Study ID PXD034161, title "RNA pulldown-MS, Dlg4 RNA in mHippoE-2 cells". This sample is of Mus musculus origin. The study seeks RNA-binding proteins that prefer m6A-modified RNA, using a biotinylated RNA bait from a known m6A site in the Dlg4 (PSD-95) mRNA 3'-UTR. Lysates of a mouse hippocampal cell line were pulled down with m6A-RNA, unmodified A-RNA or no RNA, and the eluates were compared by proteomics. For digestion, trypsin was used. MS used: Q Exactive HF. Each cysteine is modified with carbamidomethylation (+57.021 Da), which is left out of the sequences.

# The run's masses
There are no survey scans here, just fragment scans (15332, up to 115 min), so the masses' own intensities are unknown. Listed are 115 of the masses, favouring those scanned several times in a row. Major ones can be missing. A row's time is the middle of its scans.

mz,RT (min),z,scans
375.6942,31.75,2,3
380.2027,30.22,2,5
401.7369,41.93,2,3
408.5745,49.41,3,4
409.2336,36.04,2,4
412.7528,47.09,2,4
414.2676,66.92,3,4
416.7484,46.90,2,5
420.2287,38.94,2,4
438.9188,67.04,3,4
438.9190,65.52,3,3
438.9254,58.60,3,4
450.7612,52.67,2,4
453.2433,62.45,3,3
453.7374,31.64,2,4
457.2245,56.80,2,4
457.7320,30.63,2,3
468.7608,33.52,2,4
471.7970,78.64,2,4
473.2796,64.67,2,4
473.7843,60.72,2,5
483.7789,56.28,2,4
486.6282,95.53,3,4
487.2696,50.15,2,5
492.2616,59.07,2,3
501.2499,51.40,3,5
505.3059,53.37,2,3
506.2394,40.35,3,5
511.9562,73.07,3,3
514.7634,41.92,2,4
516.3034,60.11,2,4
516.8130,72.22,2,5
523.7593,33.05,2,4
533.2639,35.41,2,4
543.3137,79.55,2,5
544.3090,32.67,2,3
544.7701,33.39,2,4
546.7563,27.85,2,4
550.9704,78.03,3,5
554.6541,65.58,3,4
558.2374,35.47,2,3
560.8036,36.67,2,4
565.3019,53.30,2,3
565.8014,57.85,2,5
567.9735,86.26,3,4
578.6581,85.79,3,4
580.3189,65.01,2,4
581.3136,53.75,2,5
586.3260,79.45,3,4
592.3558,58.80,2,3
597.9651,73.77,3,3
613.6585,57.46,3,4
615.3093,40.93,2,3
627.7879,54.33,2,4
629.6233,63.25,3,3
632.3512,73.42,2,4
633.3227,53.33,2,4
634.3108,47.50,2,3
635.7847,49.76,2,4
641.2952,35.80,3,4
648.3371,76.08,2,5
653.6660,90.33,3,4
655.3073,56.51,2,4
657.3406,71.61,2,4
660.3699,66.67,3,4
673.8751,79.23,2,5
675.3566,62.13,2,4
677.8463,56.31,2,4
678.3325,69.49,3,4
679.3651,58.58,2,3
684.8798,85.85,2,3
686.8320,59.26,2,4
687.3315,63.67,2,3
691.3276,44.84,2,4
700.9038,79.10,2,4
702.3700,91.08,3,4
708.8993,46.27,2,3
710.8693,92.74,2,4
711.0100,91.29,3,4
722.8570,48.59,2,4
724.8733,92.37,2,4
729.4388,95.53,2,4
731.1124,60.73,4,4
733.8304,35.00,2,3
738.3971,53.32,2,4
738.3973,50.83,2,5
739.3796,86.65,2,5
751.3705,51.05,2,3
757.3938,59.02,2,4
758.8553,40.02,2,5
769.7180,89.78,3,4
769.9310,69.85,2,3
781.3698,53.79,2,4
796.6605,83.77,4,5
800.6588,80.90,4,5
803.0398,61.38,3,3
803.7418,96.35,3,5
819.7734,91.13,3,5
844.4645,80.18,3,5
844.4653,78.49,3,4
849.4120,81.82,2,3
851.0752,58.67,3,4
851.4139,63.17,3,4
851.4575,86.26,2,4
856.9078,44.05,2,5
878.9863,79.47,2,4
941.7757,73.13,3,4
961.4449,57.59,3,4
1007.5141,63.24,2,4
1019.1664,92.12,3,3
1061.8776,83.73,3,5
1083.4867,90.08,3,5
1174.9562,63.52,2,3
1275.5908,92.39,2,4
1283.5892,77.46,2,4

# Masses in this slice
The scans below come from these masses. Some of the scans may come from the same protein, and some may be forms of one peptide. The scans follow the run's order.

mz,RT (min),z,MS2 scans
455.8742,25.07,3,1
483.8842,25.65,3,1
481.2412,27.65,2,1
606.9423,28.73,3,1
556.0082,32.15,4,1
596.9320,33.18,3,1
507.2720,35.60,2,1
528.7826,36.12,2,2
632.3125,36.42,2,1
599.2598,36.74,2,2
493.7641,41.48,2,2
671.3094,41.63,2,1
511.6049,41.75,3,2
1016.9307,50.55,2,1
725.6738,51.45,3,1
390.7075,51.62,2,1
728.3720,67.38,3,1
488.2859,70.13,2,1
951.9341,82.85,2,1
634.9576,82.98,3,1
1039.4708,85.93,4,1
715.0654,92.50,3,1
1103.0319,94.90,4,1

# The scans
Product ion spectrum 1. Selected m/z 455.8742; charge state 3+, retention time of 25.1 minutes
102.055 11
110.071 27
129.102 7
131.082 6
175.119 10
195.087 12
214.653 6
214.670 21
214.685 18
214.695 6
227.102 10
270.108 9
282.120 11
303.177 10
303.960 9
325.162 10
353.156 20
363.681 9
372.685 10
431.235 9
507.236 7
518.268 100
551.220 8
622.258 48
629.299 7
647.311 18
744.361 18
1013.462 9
Matched peaks: 175.119 y(1); 303.177 y(2); 431.235 y(3); 518.268 y(4); 647.311 y(5); 744.361 y(6); 372.685 y(6)(2+); 1013.462 y(9); 353.156 b(4); 507.236 b(6); 622.258 b(7); 629.299 y(5)-H2O; 363.681 y(6)-H2O(2+); 131.082 a(2); 325.162 a(4); 195.087 internal-GH; 227.102 internal-PE; 270.108 internal-PGD; 282.120 internal-SGH; 102.055 imm E; 110.071 imm H
Proposed sequence: ASGHPGDPESQQR
How sure: secure
Lower-ranked matches: nothing close
Protein: Talin-1 (Tln1, P26039)

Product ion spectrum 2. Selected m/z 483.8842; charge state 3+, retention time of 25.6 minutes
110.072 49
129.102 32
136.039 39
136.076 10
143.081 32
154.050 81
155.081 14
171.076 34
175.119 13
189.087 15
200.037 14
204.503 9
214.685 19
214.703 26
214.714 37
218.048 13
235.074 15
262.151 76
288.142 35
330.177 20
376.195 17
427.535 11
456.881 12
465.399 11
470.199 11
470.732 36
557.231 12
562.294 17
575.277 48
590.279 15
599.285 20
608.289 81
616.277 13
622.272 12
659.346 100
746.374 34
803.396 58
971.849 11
Matched peaks: 175.119 y(1); 262.151 y(2); 376.195 y(3); 562.294 y(5); 659.346 y(6); 330.177 y(6)(2+); 746.374 y(7); 803.396 y(8); 470.732 y(9)(2+); 608.289 y(12)(2+); 235.074 b(2); 599.285 y(12)-H2O(2+); 171.076 b(2)-CH4SO; 189.087 internal-ST; 110.072 imm H
Proposed sequence: SM[+15.9949]SSTHGSPSVNSR
How sure: secure
Lower-ranked matches: nothing close
Protein: Centrosomal protein of 170 kDa (Cep170, Q6A065)

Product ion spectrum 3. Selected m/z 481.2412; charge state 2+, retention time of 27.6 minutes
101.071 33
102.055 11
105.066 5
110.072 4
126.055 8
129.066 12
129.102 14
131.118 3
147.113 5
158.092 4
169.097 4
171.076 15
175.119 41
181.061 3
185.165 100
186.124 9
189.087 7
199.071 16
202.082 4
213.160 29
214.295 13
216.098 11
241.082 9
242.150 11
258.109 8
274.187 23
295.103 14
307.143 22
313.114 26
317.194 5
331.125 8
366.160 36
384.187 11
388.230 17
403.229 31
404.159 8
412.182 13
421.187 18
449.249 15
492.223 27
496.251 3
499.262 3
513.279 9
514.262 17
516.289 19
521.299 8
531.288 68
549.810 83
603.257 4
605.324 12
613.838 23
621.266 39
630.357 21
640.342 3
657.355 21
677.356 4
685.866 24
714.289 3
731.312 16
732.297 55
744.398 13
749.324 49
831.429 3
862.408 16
Matched peaks: 147.113 y(1); 307.143 y(2); 421.187 y(3); 492.223 y(4); 621.266 y(5); 749.324 y(6); 862.408 y(7); 213.160 b(2); 129.102 y(1)-H2O; 404.159 y(3)-NH3; 603.257 y(5)-H2O; 731.312 y(6)-H2O; 732.297 y(6)-NH3; 366.160 y(6)-H2O(2+); 185.165 a(2); 101.071 imm Q; 102.055 imm E
Proposed sequence: VLQEANCK
How sure: secure
Lower-ranked matches: nothing close
Protein: Coronin-2B (Coro2b, Q8BH44)

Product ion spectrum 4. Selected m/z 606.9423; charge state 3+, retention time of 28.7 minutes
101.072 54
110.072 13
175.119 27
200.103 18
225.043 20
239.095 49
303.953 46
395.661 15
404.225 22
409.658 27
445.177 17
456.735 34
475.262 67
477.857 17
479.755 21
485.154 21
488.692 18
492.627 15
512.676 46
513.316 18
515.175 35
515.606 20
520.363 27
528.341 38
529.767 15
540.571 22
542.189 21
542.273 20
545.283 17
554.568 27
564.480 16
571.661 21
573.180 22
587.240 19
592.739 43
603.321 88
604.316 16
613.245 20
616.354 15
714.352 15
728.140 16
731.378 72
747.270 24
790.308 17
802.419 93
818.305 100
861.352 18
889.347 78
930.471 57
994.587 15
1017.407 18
Matched peaks: 175.119 y(1); 404.225 y(3); 475.262 y(4); 603.321 y(5); 731.378 y(6); 802.419 y(7); 930.471 y(8); 587.240 b(5); 747.270 b(6); 818.305 b(7); 409.658 b(7)(2+); 889.347 b(8); 445.177 b(8)(2+); 1017.407 b(9); 714.352 y(6)-NH3; 456.735 y(8)-H2O(2+); 861.352 a(8); 200.103 internal-AQ; 101.072 imm Q
Proposed sequence: ERGEDCAAQAQQATQR
How sure: secure
Lower-ranked matches: nothing close
Protein: Leucine zipper putative tumor suppressor 2 (Lzts2, Q91YU6)

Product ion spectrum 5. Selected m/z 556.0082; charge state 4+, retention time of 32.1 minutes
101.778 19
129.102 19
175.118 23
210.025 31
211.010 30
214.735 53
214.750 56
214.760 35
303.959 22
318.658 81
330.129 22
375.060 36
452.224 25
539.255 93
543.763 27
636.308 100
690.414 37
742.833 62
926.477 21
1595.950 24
Matched peaks: 175.118 y(1); 452.224 y(3); 539.255 y(4); 636.308 y(5); 318.658 y(5)(2+); 543.763 b(9)(2+); 742.833 b(13)(2+)
Proposed sequence: LREDNNKTDEGPDTPSYNR
How sure: probable
Lower-ranked matches: nothing close
Protein: Centrosomal protein of 170 kDa (Cep170, Q6A065)

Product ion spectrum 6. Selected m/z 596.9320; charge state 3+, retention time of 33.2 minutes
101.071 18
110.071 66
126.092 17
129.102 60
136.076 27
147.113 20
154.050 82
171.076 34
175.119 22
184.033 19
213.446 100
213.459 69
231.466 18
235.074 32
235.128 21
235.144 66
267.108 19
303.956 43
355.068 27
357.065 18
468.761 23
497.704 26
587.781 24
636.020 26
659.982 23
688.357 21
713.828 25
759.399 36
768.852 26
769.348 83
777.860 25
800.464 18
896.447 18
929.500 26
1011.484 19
Matched peaks: 175.119 y(1); 688.357 y(6); 759.399 y(7); 1011.484 y(9); 713.828 y(13)(2+); 777.860 y(14)(2+); 235.074 b(2); 768.852 y(14)-H2O(2+); 769.348 y(14)-NH3(2+); 171.076 b(2)-CH4SO; 101.071 imm Q; 110.071 imm H
Proposed sequence: SM[+15.9949]QDATQDHAALEAER
How sure: probable
Lower-ranked matches: nothing close
Protein: Cingulin (Cgn, P59242)

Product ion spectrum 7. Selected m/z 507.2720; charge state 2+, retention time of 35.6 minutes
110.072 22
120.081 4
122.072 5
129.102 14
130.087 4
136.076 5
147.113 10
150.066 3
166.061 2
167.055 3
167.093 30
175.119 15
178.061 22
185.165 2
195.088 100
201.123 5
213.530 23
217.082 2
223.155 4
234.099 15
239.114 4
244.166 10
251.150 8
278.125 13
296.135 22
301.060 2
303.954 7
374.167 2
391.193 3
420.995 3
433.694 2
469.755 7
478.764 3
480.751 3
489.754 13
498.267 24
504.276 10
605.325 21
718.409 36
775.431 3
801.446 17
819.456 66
Matched peaks: 175.119 y(1); 391.193 y(3); 504.276 y(4); 605.325 y(5); 718.409 y(6); 819.456 y(7); 478.764 y(8)(2+); 195.088 b(2); 296.135 b(3); 374.167 y(3)-NH3; 801.446 y(7)-H2O; 469.755 y(8)-H2O(2+); 278.125 b(3)-H2O; 167.093 a(2); 498.267 prec-H2O(2+); 201.123 internal-LS; 217.082 internal-SE; 239.114 internal-HT; 110.072 imm H
Proposed sequence: GHTLTLSER
How sure: secure
Lower-ranked matches: nothing close
Protein: Propionyl-CoA carboxylase alpha chain, mitochondrial (Pcca, Q91ZA3)

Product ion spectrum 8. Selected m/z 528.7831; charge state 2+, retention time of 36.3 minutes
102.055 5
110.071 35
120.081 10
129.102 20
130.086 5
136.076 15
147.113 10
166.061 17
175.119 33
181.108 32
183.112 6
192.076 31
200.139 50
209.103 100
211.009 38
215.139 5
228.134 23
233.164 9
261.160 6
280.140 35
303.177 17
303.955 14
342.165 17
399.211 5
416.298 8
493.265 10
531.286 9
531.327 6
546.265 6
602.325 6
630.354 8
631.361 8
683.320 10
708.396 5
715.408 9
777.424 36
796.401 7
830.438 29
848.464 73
Matched peaks: nothing assigned
Proposed sequence: unassigned

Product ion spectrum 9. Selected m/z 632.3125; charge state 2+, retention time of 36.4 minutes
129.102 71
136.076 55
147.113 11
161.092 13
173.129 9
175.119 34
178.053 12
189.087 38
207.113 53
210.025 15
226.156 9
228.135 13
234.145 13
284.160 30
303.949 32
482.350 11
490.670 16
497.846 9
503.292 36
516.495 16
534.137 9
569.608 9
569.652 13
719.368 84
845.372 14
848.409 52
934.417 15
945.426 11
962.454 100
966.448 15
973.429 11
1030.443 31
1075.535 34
Matched peaks: 175.119 y(1); 503.292 y(5); 719.368 y(7); 848.409 y(8); 962.454 y(9); 1075.535 y(10); 189.087 b(2); 945.426 y(9)-NH3; 284.160 b(3)-H2O; 161.092 a(2); 228.135 internal-LN
Proposed sequence: TSLNESEATGVR
How sure: secure
Lower-ranked matches: nothing close
Protein: StAR-related lipid transfer protein 13 (Stard13, Q923Q2)

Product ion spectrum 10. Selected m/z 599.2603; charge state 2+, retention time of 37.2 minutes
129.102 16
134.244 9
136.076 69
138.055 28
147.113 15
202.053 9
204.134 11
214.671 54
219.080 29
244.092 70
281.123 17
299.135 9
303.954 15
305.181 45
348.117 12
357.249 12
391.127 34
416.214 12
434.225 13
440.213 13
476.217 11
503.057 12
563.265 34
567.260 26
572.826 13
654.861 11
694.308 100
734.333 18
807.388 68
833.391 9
Matched peaks: 147.113 y(1); 204.134 y(2); 305.181 y(3); 434.225 y(4); 563.265 y(5); 694.308 y(6); 807.388 y(7); 244.092 b(3); 391.127 b(4); 129.102 y(1)-H2O; 416.214 y(4)-H2O; 440.213 b(5)-CH4SO; 567.260 prec-CH4SO(2+); 219.080 internal-AM[+15.9949]
Proposed sequence: GDAM[+15.9949]IMEETGK
How sure: secure
Lower-ranked matches: nothing close
Protein: Proliferation-associated protein 2G4 (Pa2g4, P50580)

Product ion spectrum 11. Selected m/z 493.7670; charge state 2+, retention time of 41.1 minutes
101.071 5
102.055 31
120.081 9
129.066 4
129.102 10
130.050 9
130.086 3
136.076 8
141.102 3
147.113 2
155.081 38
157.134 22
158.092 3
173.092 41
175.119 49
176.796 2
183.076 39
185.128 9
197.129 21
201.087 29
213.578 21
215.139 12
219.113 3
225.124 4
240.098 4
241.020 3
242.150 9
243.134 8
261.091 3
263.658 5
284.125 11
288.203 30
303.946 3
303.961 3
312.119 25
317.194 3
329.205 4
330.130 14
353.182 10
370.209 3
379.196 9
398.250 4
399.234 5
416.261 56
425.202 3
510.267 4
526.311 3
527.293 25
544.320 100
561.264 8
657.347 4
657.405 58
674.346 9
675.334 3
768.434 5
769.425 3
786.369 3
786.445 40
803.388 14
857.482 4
Matched peaks: 175.119 y(1); 288.203 y(2); 416.261 y(3); 544.320 y(4); 657.405 y(5); 329.205 y(5)(2+); 786.445 y(6); 857.482 y(7); 201.087 b(2); 330.130 b(3); 158.092 y(1)-NH3; 398.250 y(3)-H2O; 399.234 y(3)-NH3; 526.311 y(4)-H2O; 527.293 y(4)-NH3; 768.434 y(6)-H2O; 769.425 y(6)-NH3; 183.076 b(2)-H2O; 312.119 b(3)-H2O; 425.202 b(4)-H2O; 102.055 a(1); 173.092 a(2); 215.139 internal-EL-CO; 225.124 internal-EL-H2O; 242.150 internal-LQ; 243.134 internal-EL; 370.209 internal-LQQ; 101.071 imm Q
Proposed sequence: EAELQQLR
How sure: secure
Lower-ranked matches: nothing close
Protein: Leucine zipper putative tumor suppressor 2 (Lzts2, Q91YU6) (or a close relative)

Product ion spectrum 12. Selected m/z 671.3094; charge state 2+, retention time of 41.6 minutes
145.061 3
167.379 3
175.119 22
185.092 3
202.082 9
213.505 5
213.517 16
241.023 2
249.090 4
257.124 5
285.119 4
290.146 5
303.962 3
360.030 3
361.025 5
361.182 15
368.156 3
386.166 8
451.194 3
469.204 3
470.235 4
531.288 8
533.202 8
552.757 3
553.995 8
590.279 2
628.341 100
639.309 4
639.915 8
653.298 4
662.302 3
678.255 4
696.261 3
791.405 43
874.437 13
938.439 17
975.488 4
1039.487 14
Matched peaks: nothing assigned
Proposed sequence: no confident match

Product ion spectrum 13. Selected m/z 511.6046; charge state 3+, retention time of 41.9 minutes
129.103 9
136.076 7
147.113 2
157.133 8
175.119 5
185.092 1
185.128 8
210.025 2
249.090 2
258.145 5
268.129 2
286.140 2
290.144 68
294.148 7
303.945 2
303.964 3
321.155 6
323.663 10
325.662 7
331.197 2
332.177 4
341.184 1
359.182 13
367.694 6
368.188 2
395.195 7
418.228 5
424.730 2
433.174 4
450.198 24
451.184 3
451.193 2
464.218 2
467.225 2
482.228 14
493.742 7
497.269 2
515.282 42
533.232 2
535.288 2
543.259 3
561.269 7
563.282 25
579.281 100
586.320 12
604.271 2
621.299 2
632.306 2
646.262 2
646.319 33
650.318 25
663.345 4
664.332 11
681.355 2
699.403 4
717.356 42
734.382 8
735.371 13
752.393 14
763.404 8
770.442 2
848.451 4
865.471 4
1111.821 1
Matched peaks: nothing assigned
Proposed sequence: unidentified

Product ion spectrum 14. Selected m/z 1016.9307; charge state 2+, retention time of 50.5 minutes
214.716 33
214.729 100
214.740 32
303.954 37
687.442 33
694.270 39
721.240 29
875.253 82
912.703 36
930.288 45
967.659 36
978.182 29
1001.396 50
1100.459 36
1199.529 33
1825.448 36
Matched peaks: 1001.396 y(8); 1100.459 y(9); 1199.529 y(10); 721.240 b(6)
Proposed sequence: TDM[+15.9949]DNQIVVSDYAQM[+15.9949]DR
How sure: probable
Lower-ranked matches: nothing close
Protein: T-complex protein 1 subunit delta (Cct4, P80315)

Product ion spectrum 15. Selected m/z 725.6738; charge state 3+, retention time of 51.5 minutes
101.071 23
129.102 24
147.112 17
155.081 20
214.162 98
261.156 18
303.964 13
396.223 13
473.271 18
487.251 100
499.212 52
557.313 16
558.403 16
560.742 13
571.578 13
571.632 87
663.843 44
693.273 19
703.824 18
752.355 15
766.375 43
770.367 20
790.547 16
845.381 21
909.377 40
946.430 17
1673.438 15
Matched peaks: 147.112 y(1); 261.156 y(2); 487.251 y(4); 909.377 y(8); 770.367 b(8); 129.102 y(1)-H2O; 845.381 y(8)-CH4SO; 946.430 y(9)-CH4SO; 560.742 y(10)-H2O(2+); 752.355 b(8)-H2O; 396.223 internal-PGIQ; 499.212 internal-PGTQD; 101.071 imm Q
Proposed sequence: ASPGTQDLPGIQTGM[+15.9949]M[+15.9949]APENK
How sure: probable
Lower-ranked matches: nothing close
Protein: Centrosomal protein of 170 kDa (Cep170, Q6A065)

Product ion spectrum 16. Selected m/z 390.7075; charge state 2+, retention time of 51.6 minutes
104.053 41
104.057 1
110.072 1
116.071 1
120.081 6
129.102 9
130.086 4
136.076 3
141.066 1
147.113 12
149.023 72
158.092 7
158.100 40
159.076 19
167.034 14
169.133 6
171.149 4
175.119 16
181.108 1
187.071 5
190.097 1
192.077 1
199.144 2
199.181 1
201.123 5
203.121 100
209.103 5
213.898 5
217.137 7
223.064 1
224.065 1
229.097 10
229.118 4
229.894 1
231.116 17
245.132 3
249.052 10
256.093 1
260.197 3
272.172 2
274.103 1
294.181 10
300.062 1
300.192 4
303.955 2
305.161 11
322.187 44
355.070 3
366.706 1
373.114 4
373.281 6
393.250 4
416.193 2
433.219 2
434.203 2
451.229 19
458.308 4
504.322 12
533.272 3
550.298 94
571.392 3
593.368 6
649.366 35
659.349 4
Matched peaks: nothing assigned
Proposed sequence: unassigned

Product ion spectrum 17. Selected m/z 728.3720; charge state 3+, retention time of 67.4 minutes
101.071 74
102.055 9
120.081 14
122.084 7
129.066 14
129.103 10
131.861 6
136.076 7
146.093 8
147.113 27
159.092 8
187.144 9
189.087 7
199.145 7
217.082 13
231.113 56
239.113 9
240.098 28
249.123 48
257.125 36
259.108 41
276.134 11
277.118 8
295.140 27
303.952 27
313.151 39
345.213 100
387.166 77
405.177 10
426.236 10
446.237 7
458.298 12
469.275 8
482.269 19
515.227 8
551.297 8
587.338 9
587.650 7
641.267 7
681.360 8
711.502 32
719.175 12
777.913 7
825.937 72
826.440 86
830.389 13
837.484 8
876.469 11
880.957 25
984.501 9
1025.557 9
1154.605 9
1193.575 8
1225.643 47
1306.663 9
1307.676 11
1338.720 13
Matched peaks: 147.113 y(1); 345.213 y(3); 458.298 y(4); 587.338 y(5); 837.484 y(7); 1025.557 y(9); 1154.605 y(10); 1225.643 y(11); 1338.720 y(12); 825.937 y(15)(2+); 277.118 b(2); 405.177 b(3); 129.103 y(1)-H2O; 880.957 y(16)-H2O(2+); 259.108 b(2)-H2O; 387.166 b(3)-H2O; 515.227 b(4)-H2O; 102.055 a(1); 249.123 a(2); 189.087 internal-ST; 217.082 internal-ES; 257.125 internal-QQ; 276.134 internal-FQ; 295.140 internal-QPS-H2O; 313.151 internal-QPS; 426.236 internal-PSQI; 101.071 imm Q; 120.081 imm F; 826.440 y(15)(2+) 13C
Proposed sequence: EFQQPSQIAESTIHEIPTK
How sure: secure
Lower-ranked matches: nothing close
Protein: Centrosomal protein of 170 kDa (Cep170, Q6A065)

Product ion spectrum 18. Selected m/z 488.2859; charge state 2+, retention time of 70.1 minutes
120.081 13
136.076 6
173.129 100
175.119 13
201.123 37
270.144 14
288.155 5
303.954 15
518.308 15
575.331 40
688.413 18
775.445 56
Matched peaks: 175.119 y(1); 518.308 y(4); 575.331 y(5); 688.413 y(6); 775.445 y(7); 201.123 b(2); 288.155 b(3); 270.144 b(3)-H2O; 173.129 a(2); 120.081 imm F
Proposed sequence: SLSLGPVFR
How sure: secure
Lower-ranked matches: nothing close
Protein: Rho family-interacting cell polarization regulator 1 (Ripor1, Q68FE6)

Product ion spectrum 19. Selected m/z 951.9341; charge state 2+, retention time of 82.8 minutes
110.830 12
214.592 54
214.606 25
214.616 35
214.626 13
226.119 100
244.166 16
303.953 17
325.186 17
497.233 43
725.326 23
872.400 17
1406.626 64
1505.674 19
Matched peaks: 244.166 y(2); 725.326 y(6); 872.400 y(7); 1406.626 y(11); 1505.674 y(12); 497.233 b(5); 325.186 internal-PQV
Proposed sequence: GDPQVYEELFSYACPK
How sure: probable
Lower-ranked matches: nothing close
Protein: Eukaryotic translation initiation factor 3 subunit L (Eif3l, Q8QZY1)

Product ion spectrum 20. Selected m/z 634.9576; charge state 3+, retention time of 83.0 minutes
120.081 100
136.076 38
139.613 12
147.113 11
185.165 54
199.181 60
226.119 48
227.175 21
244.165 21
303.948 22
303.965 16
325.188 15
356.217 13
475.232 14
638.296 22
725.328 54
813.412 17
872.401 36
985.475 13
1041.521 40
The same neutral mass as scan 19, in a different charge state and at about the same time. Shared peaks include that scan's y(2), y(6) and y(7).
Matched peaks: 147.113 y(1); 244.165 y(2); 475.232 y(4); 638.296 y(5); 725.328 y(6); 872.401 y(7); 985.475 y(8); 226.119 internal-PQ; 325.188 internal-PQV; 120.081 imm F; 136.076 imm Y
Proposed sequence: GDPQVYEELFSYACPK
How sure: probable
Lower-ranked matches: nothing close
Protein: Eukaryotic translation initiation factor 3 subunit L (Eif3l, Q8QZY1)

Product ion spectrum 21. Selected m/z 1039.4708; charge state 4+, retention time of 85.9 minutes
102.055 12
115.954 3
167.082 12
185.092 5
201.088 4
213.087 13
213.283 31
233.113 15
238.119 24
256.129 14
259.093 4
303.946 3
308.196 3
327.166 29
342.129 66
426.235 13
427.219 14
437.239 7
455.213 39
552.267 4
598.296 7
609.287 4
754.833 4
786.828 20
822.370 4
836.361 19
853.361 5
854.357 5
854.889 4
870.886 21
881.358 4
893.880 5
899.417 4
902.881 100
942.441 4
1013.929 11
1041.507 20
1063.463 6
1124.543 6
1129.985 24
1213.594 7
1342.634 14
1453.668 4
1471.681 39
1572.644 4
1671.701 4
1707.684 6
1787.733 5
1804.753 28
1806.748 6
Matched peaks: 233.113 y(2); 881.358 y(7); 1707.684 y(15); 854.357 y(15)(2+); 1804.753 y(16); 902.881 y(16)(2+); 1129.985 y(20)(2+); 942.441 b(9); 1041.507 b(10); 1213.594 b(12); 1342.634 b(13); 1471.681 b(14); 1787.733 y(16)-NH3; 870.886 y(16)-CH4SO(2+); 893.880 y(16)-H2O(2+); 1124.543 b(11)-H2O; 1453.668 b(14)-H2O; 167.082 internal-PS-H2O; 185.092 internal-PS; 201.088 internal-AE; 213.087 internal-PD; 238.119 internal-PSA-H2O; 256.129 internal-PSA; 259.093 internal-EE; 308.196 internal-IPP; 327.166 internal-PSAA; 342.129 internal-PDE; 426.235 internal-PSAAV; 437.239 internal-EIPP; 455.213 internal-PDEI; 552.267 internal-PDEIP; 609.287 internal-PPLEGD; 102.055 imm E
Proposed sequence: LGLGIDEDEVTAEEPSAAVPDEIPPLEGDEDASRM[+15.9949]EEVD
How sure: probable
Lower-ranked matches: nothing close
Protein: Heat shock protein HSP 90-beta (Hsp90ab1, P11499)

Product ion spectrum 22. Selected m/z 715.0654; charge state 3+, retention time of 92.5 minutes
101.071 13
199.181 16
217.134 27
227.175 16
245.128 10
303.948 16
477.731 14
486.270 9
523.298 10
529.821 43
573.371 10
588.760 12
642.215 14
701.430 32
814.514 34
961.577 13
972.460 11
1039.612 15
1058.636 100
Matched peaks: 573.371 y(5); 701.430 y(6); 814.514 y(7); 961.577 y(8); 1058.636 y(9); 529.821 y(9)(2+); 972.460 b(9); 477.731 b(9)-H2O(2+); 101.071 a(1); 199.181 internal-LL-CO; 217.134 internal-PF-CO; 227.175 internal-LL; 245.128 internal-PF; 486.270 internal-PFLQ
Proposed sequence: QKSEEPSVSLPFLQTALLR
How sure: probable
Lower-ranked matches: nothing close
Protein: Centrosomal protein of 170 kDa (Cep170, Q6A065)

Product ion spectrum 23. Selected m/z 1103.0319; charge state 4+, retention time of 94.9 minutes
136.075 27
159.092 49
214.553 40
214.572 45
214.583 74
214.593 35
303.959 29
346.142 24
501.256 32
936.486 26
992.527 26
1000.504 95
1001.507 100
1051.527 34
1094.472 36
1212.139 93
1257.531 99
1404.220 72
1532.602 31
Matched peaks: 1212.139 y(22)(2+); 1404.220 y(26)(2+); 936.486 y(26)(3+); 1051.527 y(29)(3+); 1094.472 b(9); 1257.531 b(10); 346.142 internal-PM[+15.9949]T; 136.075 imm Y; 159.092 imm W
Proposed sequence: RSDSYQEDIYPM[+15.9949]TPGTEPALTPDEWLGGIN[+0.9840]RDPVLMSLK
How sure: outside chance
Lower-ranked matches: nothing close
Protein: Coronin-2B (Coro2b, Q8BH44), if the peptide is right

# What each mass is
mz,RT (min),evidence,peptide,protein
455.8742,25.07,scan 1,ASGHPGDPESQQR,Tln1
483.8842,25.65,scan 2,SM[+15.9949]SSTHGSPSVNSR,Cep170
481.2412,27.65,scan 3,VLQEANCK,Coro2b
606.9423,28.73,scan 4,ERGEDCAAQAQQATQR,Lzts2
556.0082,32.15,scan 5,LREDNNKTDEGPDTPSYNR,Cep170
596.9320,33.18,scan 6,SM[+15.9949]QDATQDHAALEAER,Cgn
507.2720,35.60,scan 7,GHTLTLSER,Pcca
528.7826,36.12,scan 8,unknown,-
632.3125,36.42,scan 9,TSLNESEATGVR,Stard13
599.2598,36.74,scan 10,GDAM[+15.9949]IMEETGK,Pa2g4
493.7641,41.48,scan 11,EAELQQLR,Lzts2 (or a close relative)
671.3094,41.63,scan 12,unknown,-
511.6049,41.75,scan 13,unknown,-
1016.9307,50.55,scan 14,TDM[+15.9949]DNQIVVSDYAQM[+15.9949]DR,Cct4
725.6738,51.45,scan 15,ASPGTQDLPGIQTGM[+15.9949]M[+15.9949]APENK,Cep170
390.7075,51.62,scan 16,unknown,-
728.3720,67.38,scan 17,EFQQPSQIAESTIHEIPTK,Cep170
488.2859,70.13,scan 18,SLSLGPVFR,Ripor1
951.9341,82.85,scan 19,GDPQVYEELFSYACPK,Eif3l
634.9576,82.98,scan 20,GDPQVYEELFSYACPK,Eif3l
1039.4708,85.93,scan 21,LGLGIDEDEVTAEEPSAAVPDEIPPLEGDEDASRM[+15.9949]EEVD,Hsp90ab1
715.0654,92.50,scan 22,QKSEEPSVSLPFLQTALLR,Cep170
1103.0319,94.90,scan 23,RSDSYQEDIYPM[+15.9949]TPGTEPALTPDEWLGGIN[+0.9840]RDPVLMSLK (only a guess),"Coro2b, if the peptide is right"

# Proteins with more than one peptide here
- Scans 2, 5, 15, 17 and 22: 5 peptides of Centrosomal protein of 170 kDa (Cep170, Q6A065). These scans cover residues 246-264, 311-331, 441-459, 899-917 and 1206-1219 of its 1588 residues.
- Scans 4 and 11: 2 peptides of Leucine zipper putative tumor suppressor 2 (Lzts2, Q91YU6). These scans cover residues 338-345 and 369-384 of its 671 residues. 1 of the peptides could also come from a close relative.